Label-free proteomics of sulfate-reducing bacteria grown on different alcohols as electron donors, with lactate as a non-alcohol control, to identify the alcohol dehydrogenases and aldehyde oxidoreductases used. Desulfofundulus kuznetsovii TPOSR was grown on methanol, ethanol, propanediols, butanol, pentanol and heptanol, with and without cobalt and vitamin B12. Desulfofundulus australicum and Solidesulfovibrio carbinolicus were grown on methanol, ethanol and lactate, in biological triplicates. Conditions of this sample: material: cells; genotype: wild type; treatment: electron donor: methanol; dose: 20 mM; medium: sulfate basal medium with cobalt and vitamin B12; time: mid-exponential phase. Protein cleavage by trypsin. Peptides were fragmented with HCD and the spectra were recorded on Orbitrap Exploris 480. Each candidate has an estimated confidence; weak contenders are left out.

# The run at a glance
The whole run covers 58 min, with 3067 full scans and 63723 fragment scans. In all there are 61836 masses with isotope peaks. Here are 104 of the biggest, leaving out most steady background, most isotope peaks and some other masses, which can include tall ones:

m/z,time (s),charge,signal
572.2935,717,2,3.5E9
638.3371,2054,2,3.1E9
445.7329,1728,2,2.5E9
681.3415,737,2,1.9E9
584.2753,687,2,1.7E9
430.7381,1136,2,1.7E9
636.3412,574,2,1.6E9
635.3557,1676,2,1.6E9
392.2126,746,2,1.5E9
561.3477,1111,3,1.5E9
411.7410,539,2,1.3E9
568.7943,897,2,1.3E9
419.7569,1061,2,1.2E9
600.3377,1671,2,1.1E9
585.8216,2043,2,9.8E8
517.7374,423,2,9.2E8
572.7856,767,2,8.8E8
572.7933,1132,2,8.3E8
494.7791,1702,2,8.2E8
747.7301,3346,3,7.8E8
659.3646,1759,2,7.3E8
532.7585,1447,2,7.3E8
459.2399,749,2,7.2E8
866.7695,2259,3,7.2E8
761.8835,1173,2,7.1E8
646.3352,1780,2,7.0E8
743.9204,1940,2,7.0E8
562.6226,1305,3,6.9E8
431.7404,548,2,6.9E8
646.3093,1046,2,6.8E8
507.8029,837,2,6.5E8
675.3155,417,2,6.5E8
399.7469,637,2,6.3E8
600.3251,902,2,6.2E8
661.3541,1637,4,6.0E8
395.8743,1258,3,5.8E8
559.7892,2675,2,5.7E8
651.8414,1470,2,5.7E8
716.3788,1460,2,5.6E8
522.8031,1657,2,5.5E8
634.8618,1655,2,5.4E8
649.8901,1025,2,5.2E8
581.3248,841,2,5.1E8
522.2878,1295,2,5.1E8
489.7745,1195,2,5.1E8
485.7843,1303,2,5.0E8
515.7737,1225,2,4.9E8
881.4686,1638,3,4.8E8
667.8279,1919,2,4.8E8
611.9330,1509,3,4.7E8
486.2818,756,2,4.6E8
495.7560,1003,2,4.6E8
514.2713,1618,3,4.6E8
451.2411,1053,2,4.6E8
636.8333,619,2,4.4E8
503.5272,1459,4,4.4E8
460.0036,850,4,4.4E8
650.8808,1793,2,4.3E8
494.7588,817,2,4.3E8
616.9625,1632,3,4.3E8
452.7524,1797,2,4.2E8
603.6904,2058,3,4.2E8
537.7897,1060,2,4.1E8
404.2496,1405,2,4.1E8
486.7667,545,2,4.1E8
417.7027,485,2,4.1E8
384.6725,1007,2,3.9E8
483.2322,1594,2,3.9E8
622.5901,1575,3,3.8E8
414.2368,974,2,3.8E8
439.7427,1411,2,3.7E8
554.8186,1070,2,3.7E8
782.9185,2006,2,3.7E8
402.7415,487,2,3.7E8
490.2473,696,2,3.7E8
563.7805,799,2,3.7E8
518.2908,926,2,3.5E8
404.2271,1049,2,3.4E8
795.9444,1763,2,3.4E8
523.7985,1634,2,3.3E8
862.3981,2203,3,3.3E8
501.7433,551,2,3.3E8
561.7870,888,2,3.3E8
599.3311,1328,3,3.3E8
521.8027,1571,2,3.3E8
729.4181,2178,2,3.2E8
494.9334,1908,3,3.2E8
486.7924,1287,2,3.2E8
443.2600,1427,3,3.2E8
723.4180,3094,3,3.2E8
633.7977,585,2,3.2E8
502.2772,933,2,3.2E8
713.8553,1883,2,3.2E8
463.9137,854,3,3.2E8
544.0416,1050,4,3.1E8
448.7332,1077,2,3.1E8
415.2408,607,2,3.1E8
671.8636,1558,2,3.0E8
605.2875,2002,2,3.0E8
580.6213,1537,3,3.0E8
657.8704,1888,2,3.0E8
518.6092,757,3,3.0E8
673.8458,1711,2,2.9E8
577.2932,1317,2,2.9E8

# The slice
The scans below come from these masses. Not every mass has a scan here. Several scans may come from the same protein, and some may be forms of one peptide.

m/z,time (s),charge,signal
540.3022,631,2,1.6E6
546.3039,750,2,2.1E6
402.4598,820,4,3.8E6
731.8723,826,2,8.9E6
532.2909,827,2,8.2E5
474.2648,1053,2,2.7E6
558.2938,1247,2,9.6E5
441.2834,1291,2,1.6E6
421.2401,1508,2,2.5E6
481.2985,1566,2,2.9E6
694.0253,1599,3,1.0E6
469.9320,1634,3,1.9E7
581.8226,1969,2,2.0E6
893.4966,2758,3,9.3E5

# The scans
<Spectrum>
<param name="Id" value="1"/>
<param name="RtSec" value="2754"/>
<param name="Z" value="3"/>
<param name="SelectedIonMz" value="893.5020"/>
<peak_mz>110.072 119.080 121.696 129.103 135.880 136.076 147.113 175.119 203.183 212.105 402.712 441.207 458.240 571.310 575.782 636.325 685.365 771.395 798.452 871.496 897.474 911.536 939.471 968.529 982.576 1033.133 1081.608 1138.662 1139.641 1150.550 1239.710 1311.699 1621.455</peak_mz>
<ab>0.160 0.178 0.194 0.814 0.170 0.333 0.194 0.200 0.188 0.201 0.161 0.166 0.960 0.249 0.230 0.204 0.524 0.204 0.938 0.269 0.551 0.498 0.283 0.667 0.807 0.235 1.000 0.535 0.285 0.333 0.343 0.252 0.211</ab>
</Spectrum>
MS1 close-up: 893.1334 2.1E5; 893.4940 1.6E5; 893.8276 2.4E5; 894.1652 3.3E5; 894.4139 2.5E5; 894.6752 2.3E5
Peak labels: 175.119 (y1 +R), 458.240 (y4 +PAD), 685.365 (y6 +NL), 798.452 (y7 +L), 911.536 (y8 +I), 982.576 (y9 +A), 1138.662 (y11 +GV), 1239.710 (y12 +T), 897.474 (b8), 968.529 (b9 +A), 1081.608 (b10 +I), 1311.699 (b12 +TE), 441.207 (y4-NH3)
Best hit: EAIRQDLAAITEQTGVAILNLPADR 0.90
Protein: siroheme decarboxylase (C3Y92_00955, A0A4V0YQD1, Solidesulfovibrio carbinolicus)

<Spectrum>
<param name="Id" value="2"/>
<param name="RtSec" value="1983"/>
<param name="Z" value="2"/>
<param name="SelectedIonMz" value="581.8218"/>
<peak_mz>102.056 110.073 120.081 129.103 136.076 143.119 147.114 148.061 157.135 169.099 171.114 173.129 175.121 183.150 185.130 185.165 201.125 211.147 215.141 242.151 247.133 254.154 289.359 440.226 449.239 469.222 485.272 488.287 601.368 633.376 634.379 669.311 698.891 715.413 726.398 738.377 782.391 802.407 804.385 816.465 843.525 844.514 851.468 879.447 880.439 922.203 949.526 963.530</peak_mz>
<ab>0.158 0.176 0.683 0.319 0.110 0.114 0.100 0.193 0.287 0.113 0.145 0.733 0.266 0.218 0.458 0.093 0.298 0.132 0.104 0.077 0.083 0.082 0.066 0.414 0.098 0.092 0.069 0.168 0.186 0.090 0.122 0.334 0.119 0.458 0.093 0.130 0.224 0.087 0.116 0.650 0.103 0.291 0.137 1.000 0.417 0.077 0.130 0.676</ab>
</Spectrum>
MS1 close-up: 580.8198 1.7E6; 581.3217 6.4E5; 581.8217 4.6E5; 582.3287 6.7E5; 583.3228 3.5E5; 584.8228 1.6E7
Peak labels: 175.121 (y1 +R), 469.222 (y3 +MY), 669.311 (y5 +AE), 782.391 (y6 +L), 879.447 (y7 +P), 440.226 (y7++), 185.130 (b2 +AL), 157.135 (a2), 102.056 (E immonium), 136.076 (Y immonium)
Best hit: ALVPLAEMYR 0.99
Protein: Elongation factor G (SAMN02745219_00901, A0A1M6DGA6, Desulfofundulus thermosubterraneus)

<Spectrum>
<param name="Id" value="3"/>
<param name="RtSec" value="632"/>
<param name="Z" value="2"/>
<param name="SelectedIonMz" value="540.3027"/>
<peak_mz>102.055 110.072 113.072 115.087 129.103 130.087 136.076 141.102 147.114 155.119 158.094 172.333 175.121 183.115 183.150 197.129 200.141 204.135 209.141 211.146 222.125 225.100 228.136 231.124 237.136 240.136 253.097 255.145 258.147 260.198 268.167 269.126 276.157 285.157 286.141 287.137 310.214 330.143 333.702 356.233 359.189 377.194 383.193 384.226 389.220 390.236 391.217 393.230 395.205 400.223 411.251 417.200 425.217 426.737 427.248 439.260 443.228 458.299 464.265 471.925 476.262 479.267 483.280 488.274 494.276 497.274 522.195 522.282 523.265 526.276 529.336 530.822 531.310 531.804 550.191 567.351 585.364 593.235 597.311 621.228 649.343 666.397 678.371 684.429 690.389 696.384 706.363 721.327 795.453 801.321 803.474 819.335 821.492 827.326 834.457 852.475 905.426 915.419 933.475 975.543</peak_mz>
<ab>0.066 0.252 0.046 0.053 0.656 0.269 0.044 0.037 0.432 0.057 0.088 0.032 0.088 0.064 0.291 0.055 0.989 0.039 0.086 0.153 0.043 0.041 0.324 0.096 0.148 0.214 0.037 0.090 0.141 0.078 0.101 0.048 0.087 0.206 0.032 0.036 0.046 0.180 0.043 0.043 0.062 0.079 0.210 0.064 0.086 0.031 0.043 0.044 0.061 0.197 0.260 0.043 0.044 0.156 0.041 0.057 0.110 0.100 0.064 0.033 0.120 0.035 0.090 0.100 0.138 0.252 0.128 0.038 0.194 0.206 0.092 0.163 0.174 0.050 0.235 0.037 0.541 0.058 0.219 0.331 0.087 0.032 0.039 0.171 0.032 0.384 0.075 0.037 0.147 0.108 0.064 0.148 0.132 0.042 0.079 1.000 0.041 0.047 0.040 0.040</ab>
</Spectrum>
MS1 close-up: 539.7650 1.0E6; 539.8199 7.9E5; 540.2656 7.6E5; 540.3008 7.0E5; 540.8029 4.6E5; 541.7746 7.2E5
Peak labels: 147.114 (y1 +K), 204.135 (y2 +G), 389.220 (y5 +GGA), 526.276 (y6 +H), 597.311 (y7 +A), 696.384 (y8 +V), 795.453 (y9 +V), 852.475 (y10 +G), 426.737 (y10++), 483.280 (y11++ +I), 228.136 (b2 +NI), 285.157 (b3 +G), 384.226 (b4 +V), 129.103 (y1-H2O), 130.087 (y1-NH3), 258.147 (y3-NH3), 200.141 (a2), 356.233 (a4), 110.072 (H immonium)
Best hit: NIGVVAHGGAGK 0.99
Protein: Elongation factor G (SAMN02745219_00901, A0A1M6DGA6, Desulfofundulus thermosubterraneus)
Probable second peptide in the scan: EKHVPVIEK (2+), giving 276.157 (y2), 395.205 (b3), 494.276 (b4), 585.364 (y5), 684.429 (y6), 821.492 (y7)

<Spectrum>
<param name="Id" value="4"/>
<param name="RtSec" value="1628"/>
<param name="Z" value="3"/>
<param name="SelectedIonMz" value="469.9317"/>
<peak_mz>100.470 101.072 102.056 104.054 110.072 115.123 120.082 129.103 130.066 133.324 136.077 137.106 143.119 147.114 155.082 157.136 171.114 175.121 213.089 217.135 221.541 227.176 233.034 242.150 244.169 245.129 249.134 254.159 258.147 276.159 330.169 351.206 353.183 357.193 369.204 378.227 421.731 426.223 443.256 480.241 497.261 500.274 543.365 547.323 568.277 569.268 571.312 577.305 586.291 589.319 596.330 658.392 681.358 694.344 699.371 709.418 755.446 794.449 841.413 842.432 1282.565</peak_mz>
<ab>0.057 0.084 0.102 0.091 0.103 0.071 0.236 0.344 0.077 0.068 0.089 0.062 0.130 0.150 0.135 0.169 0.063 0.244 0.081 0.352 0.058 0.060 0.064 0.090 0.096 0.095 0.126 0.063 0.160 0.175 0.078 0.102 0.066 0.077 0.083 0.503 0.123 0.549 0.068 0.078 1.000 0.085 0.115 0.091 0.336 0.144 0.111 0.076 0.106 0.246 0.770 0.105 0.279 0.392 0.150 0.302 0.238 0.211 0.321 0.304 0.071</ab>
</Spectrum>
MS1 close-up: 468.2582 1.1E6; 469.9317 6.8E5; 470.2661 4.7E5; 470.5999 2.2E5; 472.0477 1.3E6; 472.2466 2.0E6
Peak labels: 175.121 (y1 +R), 369.204 (y3 +GH), 426.223 (y4 +G), 497.261 (y5 +A), 249.134 (y5++), 596.330 (y6 +V), 709.418 (y7 +L), 586.291 (b6), 699.371 (b7 +I), 480.241 (y5-NH3), 353.183 (b4-NH3), 568.277 (b6-H2O), 569.268 (b6-NH3), 681.358 (b7-H2O), 794.449 (b8-H2O), 101.072 (a1), 143.119 (internal GL-CO), 171.114 (internal GL), 227.176 (internal IL), 242.150 (internal AGL), 330.169 (internal LTD), 443.256 (internal LTDI), 110.072 (H immonium)
Best hit: QAGLTDILVAGGHR 0.99
Protein: Phosphohydrolase (C3Y92_00865, A0A4P6HHA8, Solidesulfovibrio carbinolicus)

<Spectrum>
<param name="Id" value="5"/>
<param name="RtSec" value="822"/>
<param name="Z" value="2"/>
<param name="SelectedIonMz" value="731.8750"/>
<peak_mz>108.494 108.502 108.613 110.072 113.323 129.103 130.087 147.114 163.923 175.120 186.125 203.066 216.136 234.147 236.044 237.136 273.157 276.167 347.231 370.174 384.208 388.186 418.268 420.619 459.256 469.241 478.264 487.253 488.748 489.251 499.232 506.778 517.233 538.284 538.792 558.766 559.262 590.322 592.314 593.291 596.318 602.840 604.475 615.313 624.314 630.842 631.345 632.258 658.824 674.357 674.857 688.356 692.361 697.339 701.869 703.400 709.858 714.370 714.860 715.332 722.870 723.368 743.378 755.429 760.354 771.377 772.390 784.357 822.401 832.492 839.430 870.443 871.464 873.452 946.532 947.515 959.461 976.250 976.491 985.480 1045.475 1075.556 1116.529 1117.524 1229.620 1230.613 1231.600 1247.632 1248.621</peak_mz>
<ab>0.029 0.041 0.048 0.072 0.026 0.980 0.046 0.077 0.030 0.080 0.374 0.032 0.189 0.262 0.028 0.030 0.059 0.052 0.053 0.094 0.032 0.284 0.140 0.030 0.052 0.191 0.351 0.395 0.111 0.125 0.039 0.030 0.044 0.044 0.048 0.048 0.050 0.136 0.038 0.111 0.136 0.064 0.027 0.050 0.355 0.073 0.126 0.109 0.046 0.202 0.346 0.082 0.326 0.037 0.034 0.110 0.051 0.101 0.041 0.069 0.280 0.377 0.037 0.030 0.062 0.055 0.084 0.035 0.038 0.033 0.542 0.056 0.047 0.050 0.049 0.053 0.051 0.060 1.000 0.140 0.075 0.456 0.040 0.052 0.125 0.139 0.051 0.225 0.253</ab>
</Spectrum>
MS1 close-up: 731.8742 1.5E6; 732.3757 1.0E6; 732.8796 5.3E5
Peak labels: 147.114 (y1 +K), 234.147 (y2 +S), 347.231 (y3 +L), 418.268 (y4 +A), 590.322 (y6 +GD), 703.400 (y7 +L), 946.532 (y9 +DK), 1075.556 (y10 +E), 538.284 (y10++), 1247.632 (y12 +GD), 624.314 (y12++), 688.356 (y13++ +K), 216.136 (b2 +SK), 273.157 (b3 +G), 388.186 (b4 +D), 517.233 (b5 +E), 632.258 (b6 +D), 760.354 (b7 +K), 873.452 (b8 +L), 1045.475 (b10 +GD), 1116.529 (b11 +A), 558.766 (b11++), 1229.620 (b12 +L), 615.313 (b12++), 658.824 (b13++ +S), 129.103 (y1-H2O), 130.087 (y1-NH3), 1230.613 (y12-NH3), 370.174 (b4-H2O), 722.870 (precursor-H2O++), 723.368 (precursor-NH3++), 1117.524 (b11 M+1)
Best hit: SKGDEDKLGDALSK 0.99
Protein: Elongation factor G (SAMN02745219_00901, A0A1M6DGA6, Desulfofundulus thermosubterraneus)
Probable second peptide in the scan: DSGKVHFVDTTTR (2+), giving 175.120 (y1), 203.066 (b2), 276.167 (y2), 478.264 (y4), 487.253 (b5), 593.291 (y5), 692.361 (y6), 839.430 (y7), 976.491 (y8), 985.480 (b9)

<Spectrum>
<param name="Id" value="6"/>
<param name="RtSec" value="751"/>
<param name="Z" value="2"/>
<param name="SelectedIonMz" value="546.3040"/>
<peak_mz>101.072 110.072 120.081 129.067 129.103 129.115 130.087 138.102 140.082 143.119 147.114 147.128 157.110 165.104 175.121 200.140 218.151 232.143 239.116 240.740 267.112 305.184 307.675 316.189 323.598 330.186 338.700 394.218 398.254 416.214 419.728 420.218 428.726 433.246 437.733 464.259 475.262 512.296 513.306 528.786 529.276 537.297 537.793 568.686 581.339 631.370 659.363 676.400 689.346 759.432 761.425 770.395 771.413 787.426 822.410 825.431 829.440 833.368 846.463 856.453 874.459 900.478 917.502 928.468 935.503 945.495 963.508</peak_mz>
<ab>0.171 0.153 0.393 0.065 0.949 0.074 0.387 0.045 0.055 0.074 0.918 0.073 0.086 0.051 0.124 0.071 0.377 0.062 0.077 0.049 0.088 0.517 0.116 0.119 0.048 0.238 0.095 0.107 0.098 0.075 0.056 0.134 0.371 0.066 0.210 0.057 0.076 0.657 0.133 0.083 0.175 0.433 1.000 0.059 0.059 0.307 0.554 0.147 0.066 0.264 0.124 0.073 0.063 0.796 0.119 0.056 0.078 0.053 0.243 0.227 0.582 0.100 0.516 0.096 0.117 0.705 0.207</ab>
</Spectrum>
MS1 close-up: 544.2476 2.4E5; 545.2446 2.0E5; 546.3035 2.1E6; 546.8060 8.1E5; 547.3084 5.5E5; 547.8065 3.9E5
Peak labels: 147.114 (y1 +K), 218.151 (y2 +A), 305.184 (y3 +S), 433.246 (y4 +Q), 822.410 (y8), 935.503 (y9 +I), 398.254 (b4), 512.296 (b5 +N), 659.363 (b6 +F), 330.186 (b6++), 787.426 (b7 +Q), 394.218 (b7++), 874.459 (b8 +S), 437.733 (b8++), 945.495 (b9 +A), 129.103 (y1-H2O), 130.087 (y1-NH3), 200.140 (y2-H2O), 416.214 (y4-NH3), 917.502 (y9-H2O), 770.395 (b7-NH3), 856.453 (b8-H2O), 428.726 (b8-H2O++), 928.468 (b9-NH3), 129.115 (a1), 631.370 (a6), 759.432 (a7), 846.463 (a8), 537.297 (precursor-H2O++), 537.793 (precursor-NH3++), 129.067 (internal GA), 101.072 (Q immonium), 120.081 (F immonium)
Best hit: RIGANFQSAK 0.99
Protein: siroheme decarboxylase (C3Y92_00955, A0A4V0YQD1, Solidesulfovibrio carbinolicus)

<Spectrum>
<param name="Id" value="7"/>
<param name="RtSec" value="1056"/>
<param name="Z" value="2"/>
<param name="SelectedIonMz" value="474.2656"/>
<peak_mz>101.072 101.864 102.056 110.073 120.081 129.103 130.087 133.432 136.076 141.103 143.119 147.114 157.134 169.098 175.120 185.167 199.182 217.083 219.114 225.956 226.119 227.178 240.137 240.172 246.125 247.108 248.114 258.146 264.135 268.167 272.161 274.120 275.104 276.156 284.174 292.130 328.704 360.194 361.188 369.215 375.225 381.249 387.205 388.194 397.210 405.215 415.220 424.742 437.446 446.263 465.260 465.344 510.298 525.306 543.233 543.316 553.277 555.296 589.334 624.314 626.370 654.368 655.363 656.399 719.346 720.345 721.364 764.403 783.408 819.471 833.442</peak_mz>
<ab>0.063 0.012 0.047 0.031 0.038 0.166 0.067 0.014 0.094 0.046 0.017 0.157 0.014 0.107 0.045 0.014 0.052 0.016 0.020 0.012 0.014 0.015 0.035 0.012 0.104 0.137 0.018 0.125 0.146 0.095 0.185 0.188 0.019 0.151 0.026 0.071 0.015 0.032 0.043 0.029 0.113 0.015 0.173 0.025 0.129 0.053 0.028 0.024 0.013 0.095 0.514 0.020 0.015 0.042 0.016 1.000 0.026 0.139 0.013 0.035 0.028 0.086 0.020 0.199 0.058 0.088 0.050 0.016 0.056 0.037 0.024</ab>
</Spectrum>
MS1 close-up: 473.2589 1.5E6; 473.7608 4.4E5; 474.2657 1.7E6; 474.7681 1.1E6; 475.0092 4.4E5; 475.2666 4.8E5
Peak labels: 147.114 (y1 +K), 276.156 (y2 +E), 375.225 (y3 +V), 446.263 (y4 +A), 543.316 (y5 +P), 272.161 (y5++), 656.399 (y6 +I), 328.704 (y6++), 819.471 (y7 +Y), 292.130 (b2 +QY), 405.215 (b3 +I), 129.103 (y1-H2O), 130.087 (y1-NH3), 258.146 (y2-H2O), 525.306 (y5-H2O), 274.120 (b2-H2O), 275.104 (b2-NH3), 387.205 (b3-H2O), 555.296 (b5-H2O), 654.368 (b6-H2O), 783.408 (b7-H2O), 101.072 (a1), 264.135 (a2), 465.260 (precursor-H2O++), 141.103 (internal PA-CO), 169.098 (internal PA), 268.167 (internal PAV), 381.249 (internal IPAV), 397.210 (internal PAVE), 102.056 (E immonium), 136.076 (Y immonium)
Best hit: QYIPAVEK 0.99
Protein: Elongation factor G (SAMN02745219_00901, A0A1M6DGA6, Desulfofundulus thermosubterraneus)

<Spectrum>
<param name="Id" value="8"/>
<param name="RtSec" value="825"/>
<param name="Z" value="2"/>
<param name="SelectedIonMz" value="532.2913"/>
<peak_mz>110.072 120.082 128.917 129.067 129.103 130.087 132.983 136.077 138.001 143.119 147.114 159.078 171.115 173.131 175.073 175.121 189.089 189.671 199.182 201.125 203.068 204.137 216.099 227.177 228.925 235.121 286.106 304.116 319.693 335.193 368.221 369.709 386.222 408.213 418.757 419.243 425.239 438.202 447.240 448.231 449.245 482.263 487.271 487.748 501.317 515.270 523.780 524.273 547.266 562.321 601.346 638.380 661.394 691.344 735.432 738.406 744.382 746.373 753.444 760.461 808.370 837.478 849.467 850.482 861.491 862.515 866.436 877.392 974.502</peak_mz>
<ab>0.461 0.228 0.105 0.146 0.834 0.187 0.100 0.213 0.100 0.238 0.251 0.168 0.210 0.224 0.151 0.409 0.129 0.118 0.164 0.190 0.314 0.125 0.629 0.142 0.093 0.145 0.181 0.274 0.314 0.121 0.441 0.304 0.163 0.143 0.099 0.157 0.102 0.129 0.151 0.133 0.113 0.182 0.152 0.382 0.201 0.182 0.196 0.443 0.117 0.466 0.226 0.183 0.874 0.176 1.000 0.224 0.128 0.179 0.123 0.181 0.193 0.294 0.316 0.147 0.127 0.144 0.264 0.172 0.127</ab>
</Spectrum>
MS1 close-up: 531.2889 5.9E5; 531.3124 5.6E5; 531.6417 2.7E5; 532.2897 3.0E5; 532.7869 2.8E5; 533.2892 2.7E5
Peak labels: 147.114 (y1 +K), 335.193 (y3 +ST), 449.245 (y4 +N), 562.321 (y5 +L), 661.394 (y6 +V), 760.461 (y7 +V), 203.068 (b2 +SD), 304.116 (b3 +T), 129.103 (y1-H2O), 130.087 (y1-NH3), 286.106 (b3-H2O), 175.073 (a2), 523.780 (precursor-NH3++)
Best hit: SDTVVLNSTK 0.99
Protein: Elongation factor G (SAMN02745219_00901, A0A1M6DGA6, Desulfofundulus thermosubterraneus)

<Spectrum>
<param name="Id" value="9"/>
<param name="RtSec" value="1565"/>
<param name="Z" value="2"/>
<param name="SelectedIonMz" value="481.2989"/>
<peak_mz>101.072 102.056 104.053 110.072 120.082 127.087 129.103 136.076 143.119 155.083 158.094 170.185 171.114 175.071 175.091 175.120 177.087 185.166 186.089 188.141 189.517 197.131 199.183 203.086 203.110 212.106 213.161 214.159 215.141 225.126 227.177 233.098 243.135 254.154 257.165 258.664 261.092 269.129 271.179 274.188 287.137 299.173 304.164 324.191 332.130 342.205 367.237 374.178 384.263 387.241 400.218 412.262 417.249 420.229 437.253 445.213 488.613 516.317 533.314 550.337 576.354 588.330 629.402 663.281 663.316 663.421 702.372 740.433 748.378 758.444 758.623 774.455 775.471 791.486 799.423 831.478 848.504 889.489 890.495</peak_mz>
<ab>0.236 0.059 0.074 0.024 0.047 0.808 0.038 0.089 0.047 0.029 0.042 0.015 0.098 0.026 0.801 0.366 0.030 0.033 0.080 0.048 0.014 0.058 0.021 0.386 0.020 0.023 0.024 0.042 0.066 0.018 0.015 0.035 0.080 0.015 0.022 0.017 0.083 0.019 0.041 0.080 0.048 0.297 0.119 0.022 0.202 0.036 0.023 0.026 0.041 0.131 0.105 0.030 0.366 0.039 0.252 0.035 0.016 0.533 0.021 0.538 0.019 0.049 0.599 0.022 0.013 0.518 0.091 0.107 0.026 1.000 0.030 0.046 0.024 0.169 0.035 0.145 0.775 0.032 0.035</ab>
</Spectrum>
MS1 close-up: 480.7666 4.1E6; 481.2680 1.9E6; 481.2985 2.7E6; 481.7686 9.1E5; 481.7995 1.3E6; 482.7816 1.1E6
Peak labels: 175.120 (y1 +R), 274.188 (y2 +V), 437.253 (y3 +Y), 550.337 (y4 +L), 663.421 (y5 +I), 791.486 (y6 +Q), 848.504 (y7 +G), 171.114 (b2 +IG), 299.173 (b3 +Q), 412.262 (b4 +I), 158.094 (y1-NH3), 257.165 (y2-NH3), 420.229 (y3-NH3), 533.314 (y4-NH3), 774.455 (y6-NH3), 831.478 (y7-NH3), 143.119 (a2), 271.179 (a3), 384.263 (a4), 101.072 (Q immonium), 136.076 (Y immonium)
Best hit: IGQILYVR 0.99
Protein: Elongation factor G (SAMN02745219_00901, A0A1M6DGA6, Desulfofundulus thermosubterraneus)

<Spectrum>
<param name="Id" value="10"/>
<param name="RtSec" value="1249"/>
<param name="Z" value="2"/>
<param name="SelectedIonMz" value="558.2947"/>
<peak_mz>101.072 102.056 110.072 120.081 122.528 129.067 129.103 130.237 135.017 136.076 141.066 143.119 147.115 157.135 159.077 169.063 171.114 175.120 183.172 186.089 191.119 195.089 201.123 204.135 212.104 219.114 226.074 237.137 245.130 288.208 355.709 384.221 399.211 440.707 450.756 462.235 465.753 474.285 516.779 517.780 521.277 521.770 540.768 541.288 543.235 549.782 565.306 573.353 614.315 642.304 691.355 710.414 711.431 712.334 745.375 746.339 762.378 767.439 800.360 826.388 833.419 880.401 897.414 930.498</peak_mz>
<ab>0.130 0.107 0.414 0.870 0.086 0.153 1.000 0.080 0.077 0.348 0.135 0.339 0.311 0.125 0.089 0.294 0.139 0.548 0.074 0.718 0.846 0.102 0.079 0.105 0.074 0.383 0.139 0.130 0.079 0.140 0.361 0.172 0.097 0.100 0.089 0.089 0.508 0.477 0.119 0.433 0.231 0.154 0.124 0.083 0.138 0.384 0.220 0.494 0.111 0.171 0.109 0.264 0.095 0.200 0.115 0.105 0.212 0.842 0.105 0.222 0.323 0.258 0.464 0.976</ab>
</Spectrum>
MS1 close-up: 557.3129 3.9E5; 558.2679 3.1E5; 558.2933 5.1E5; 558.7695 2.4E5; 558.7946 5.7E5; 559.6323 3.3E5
Peak labels: 175.120 (y1 +R), 288.208 (y2 +L), 474.285 (y3 +W), 573.353 (y4 +V), 710.414 (y5 +H), 355.709 (y5++), 767.439 (y6 +G), 384.221 (y6++), 930.498 (y7 +Y), 465.753 (y7++), 186.089 (b2 +GQ), 543.235 (b5 +YGH), 642.304 (b6 +V), 169.063 (b2-NH3), 462.235 (b8-H2O++), 549.782 (precursor-NH3++), 195.089 (internal GH), 237.137 (internal HV), 101.072 (Q immonium), 110.072 (H immonium), 136.076 (Y immonium)
Best hit: GQYGHVWLR 0.99
Protein: Elongation factor G (SAMN02745219_00901, A0A1M6DGA6, Desulfofundulus thermosubterraneus)

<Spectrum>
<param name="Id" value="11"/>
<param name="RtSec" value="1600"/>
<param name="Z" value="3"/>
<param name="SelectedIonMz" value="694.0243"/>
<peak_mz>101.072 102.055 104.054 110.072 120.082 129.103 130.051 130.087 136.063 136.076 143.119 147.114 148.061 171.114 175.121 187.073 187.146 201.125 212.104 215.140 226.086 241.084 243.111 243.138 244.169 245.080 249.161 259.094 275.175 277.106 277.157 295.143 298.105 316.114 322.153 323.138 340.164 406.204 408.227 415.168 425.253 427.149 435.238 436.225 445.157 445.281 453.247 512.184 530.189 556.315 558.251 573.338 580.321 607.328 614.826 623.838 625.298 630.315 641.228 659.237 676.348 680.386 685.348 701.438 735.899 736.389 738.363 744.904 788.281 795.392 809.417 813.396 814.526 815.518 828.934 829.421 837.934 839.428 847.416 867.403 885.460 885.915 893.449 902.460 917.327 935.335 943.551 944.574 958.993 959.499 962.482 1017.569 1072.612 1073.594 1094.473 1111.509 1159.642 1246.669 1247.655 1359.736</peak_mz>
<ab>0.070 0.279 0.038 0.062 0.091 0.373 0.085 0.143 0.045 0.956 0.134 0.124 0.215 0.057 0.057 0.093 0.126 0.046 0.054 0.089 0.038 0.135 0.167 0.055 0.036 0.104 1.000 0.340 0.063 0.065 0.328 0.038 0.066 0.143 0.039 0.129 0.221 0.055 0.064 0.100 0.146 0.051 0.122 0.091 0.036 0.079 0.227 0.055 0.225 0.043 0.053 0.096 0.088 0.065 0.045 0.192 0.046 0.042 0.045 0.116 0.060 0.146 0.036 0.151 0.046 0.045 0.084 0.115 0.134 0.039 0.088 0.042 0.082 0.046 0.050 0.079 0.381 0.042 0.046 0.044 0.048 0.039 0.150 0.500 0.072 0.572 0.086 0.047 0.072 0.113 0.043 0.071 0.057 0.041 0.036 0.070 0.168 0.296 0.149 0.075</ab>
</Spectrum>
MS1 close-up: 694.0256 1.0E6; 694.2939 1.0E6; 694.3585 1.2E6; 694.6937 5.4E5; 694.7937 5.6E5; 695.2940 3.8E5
Peak labels: 147.114 (y1 +K), 275.175 (y2 +Q), 445.281 (y4 +GL), 573.338 (y5 +Q), 701.438 (y6 +K), 814.526 (y7 +I), 943.551 (y8 +E), 1072.612 (y9 +E), 1159.642 (y10 +S), 580.321 (y10++), 1246.669 (y11 +S), 623.838 (y11++), 1359.736 (y12 +L), 680.386 (y12++), 744.904 (y13++ +E), 809.417 (y14++ +E), 837.934 (y15++ +G), 902.460 (y16++ +E), 958.993 (y17++ +L), 277.157 (b2 +YL), 406.204 (b3 +E), 129.103 (y1-H2O), 130.087 (y1-NH3), 556.315 (y5-NH3), 614.826 (y11-H2O++), 735.899 (y13-H2O++), 736.389 (y13-NH3++), 828.934 (y15-H2O++), 829.421 (y15-NH3++), 893.449 (y16-H2O++), 249.161 (a2), 143.119 (internal GL-CO), 171.114 (internal GL), 187.073 (internal EG), 201.125 (internal LS), 241.084 (internal EE-H2O), 259.094 (internal EE), 298.105 (internal EGE-H2O), 316.114 (internal EGE), 445.157 (internal EGEE), 101.072 (Q immonium), 102.055 (E immonium), 136.076 (Y immonium), 959.499 (y17++ M+1)
Best hit: YLEGEELSSEEIKQGLQK 0.99
Protein: Elongation factor G (SAMN02745219_00901, A0A1M6DGA6, Desulfofundulus thermosubterraneus)

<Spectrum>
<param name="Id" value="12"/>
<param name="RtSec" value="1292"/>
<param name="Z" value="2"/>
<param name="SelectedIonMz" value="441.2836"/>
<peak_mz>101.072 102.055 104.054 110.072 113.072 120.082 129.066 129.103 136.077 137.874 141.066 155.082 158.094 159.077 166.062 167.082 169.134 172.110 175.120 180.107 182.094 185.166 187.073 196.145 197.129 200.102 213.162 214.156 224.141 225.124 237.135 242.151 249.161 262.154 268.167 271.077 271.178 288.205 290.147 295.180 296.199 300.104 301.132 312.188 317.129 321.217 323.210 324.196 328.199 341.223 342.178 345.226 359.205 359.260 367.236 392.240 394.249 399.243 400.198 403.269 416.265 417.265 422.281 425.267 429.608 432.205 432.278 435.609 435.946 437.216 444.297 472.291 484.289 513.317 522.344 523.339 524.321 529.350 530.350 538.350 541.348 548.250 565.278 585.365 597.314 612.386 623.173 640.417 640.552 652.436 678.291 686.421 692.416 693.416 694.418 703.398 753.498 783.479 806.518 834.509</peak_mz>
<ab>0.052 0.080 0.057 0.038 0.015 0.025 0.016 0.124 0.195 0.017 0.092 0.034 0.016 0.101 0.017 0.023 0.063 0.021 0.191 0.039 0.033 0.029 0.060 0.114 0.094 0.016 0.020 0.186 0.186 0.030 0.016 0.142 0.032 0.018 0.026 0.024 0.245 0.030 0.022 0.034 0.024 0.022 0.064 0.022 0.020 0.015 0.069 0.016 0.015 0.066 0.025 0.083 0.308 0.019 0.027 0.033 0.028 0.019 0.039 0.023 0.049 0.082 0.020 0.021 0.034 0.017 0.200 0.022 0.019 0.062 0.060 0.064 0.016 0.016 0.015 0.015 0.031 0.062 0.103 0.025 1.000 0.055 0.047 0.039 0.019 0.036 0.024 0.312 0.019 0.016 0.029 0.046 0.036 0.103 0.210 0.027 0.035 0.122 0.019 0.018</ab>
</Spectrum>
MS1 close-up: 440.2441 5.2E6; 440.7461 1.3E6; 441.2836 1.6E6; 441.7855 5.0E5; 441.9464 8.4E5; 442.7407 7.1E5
Peak labels: 175.120 (y1 +R), 345.226 (y3 +AV), 444.297 (y4 +V), 541.348 (y5 +P), 271.178 (y5++), 640.417 (y6 +V), 753.498 (y7 +L), 242.151 (b2 +QL), 341.223 (b3 +V), 158.094 (y1-NH3), 328.199 (y3-NH3), 524.321 (y5-NH3), 224.141 (b2-H2O), 225.124 (b2-NH3), 323.210 (b3-H2O), 324.196 (b3-NH3), 101.072 (a1), 214.156 (a2), 432.278 (precursor-H2O++), 169.134 (internal VP-CO), 185.166 (internal LV-CO), 197.129 (internal VP), 213.162 (internal LV), 268.167 (internal PVA), 296.199 (internal VPV), 367.236 (internal VPVA)
Best hit: QLVPVAVR 0.99
Protein: Phosphohydrolase (C3Y92_00865, A0A4P6HHA8, Solidesulfovibrio carbinolicus)
Probable second peptide in the scan: QALVKPTLIPSR (3+), giving 200.102 (b2), 262.154 (y2), 359.205 (y3), 472.291 (y4), 686.421 (y6), 783.479 (y7)

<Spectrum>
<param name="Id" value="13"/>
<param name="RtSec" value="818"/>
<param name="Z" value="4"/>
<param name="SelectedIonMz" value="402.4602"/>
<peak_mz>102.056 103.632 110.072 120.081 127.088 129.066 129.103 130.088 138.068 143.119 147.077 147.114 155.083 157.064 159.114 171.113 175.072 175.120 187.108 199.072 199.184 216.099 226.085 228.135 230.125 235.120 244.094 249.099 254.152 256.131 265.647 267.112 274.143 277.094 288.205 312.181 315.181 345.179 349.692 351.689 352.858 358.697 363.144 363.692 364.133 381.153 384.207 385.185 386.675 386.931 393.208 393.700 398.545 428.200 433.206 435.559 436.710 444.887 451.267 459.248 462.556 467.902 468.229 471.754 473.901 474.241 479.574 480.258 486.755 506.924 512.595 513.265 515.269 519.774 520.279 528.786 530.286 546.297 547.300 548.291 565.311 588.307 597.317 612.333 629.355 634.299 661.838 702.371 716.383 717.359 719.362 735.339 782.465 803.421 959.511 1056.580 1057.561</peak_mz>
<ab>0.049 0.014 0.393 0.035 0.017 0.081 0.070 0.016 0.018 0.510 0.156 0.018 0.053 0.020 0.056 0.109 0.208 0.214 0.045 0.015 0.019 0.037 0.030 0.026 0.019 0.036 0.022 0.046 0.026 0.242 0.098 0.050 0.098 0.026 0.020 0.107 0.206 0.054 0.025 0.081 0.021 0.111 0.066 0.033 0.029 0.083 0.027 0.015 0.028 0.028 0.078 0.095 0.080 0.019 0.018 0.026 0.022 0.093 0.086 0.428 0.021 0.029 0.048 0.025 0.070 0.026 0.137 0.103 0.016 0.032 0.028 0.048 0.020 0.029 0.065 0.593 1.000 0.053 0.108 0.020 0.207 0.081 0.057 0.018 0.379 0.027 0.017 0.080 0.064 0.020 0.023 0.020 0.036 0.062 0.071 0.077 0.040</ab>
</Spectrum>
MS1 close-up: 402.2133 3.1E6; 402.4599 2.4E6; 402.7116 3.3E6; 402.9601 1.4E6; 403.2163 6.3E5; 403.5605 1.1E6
Peak labels: 175.120 (y1 +R), 288.205 (y2 +L), 451.267 (y3 +Y), 565.311 (y4 +N), 702.371 (y5 +H), 351.689 (y5++), 803.421 (y6 +T), 959.511 (y8 +GV), 480.258 (y8++), 528.786 (y9++ +P), 352.858 (y9+++), 597.317 (y10++ +H), 398.545 (y10+++), 661.838 (y11++ +E), 479.574 (y12+++ +N), 512.595 (y13+++ +V), 171.113 (b2 +AV), 547.300 (y4-H2O), 548.291 (y4-NH3), 393.208 (y6-H2O++), 519.774 (y9-H2O++), 588.307 (y10-H2O++), 393.700 (b8-H2O++), 143.119 (a2), 254.152 (internal PGV), 363.144 (internal NEH-H2O), 381.153 (internal NEH), 102.056 (E immonium), 110.072 (H immonium)
Best hit: AVNEHPGVTHNYLR 0.99
Protein: siroheme decarboxylase (C3Y92_00955, A0A4V0YQD1, Solidesulfovibrio carbinolicus)

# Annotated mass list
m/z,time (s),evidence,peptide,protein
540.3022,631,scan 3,NIGVVAHGGAGK,Elongation factor G (A0A1M6DGA6)
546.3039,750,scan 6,RIGANFQSAK,siroheme decarboxylase (A0A4V0YQD1)
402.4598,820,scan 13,AVNEHPGVTHNYLR,siroheme decarboxylase (A0A4V0YQD1)
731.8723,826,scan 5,SKGDEDKLGDALSK,Elongation factor G (A0A1M6DGA6)
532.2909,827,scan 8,SDTVVLNSTK,Elongation factor G (A0A1M6DGA6)
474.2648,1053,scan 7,QYIPAVEK,Elongation factor G (A0A1M6DGA6)
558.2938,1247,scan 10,GQYGHVWLR,Elongation factor G (A0A1M6DGA6)
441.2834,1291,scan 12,QLVPVAVR,Phosphohydrolase (A0A4P6HHA8)
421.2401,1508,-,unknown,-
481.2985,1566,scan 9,IGQILYVR,Elongation factor G (A0A1M6DGA6)
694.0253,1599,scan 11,YLEGEELSSEEIKQGLQK,Elongation factor G (A0A1M6DGA6)
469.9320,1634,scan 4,QAGLTDILVAGGHR,Phosphohydrolase (A0A4P6HHA8)
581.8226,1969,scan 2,ALVPLAEMYR,Elongation factor G (A0A1M6DGA6)
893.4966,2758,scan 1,EAIRQDLAAITEQTGVAILNLPADR,siroheme decarboxylase (A0A4V0YQD1)

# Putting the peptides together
- Scans 1, 6 and 13: 3 peptides of siroheme decarboxylase (C3Y92_00955, A0A4V0YQD1, Solidesulfovibrio carbinolicus). These scans cover residues 52-61, 84-97 and 113-137 of its 149 residues.
- Scans 2, 3, 5, 7, 8, 9, 10 and 11: 8 peptides of Elongation factor G (SAMN02745219_00901, A0A1M6DGA6, Desulfofundulus thermosubterraneus). These scans cover residues 11-22, 225-242, 313-322, 328-335, 392-405, 480-488, 511-518 and 619-628 of its 673 residues.
- Scans 4 and 12: 2 peptides of Phosphohydrolase (C3Y92_00865, A0A4P6HHA8, Solidesulfovibrio carbinolicus). These scans cover residues 82-95 and 357-364 of its 419 residues.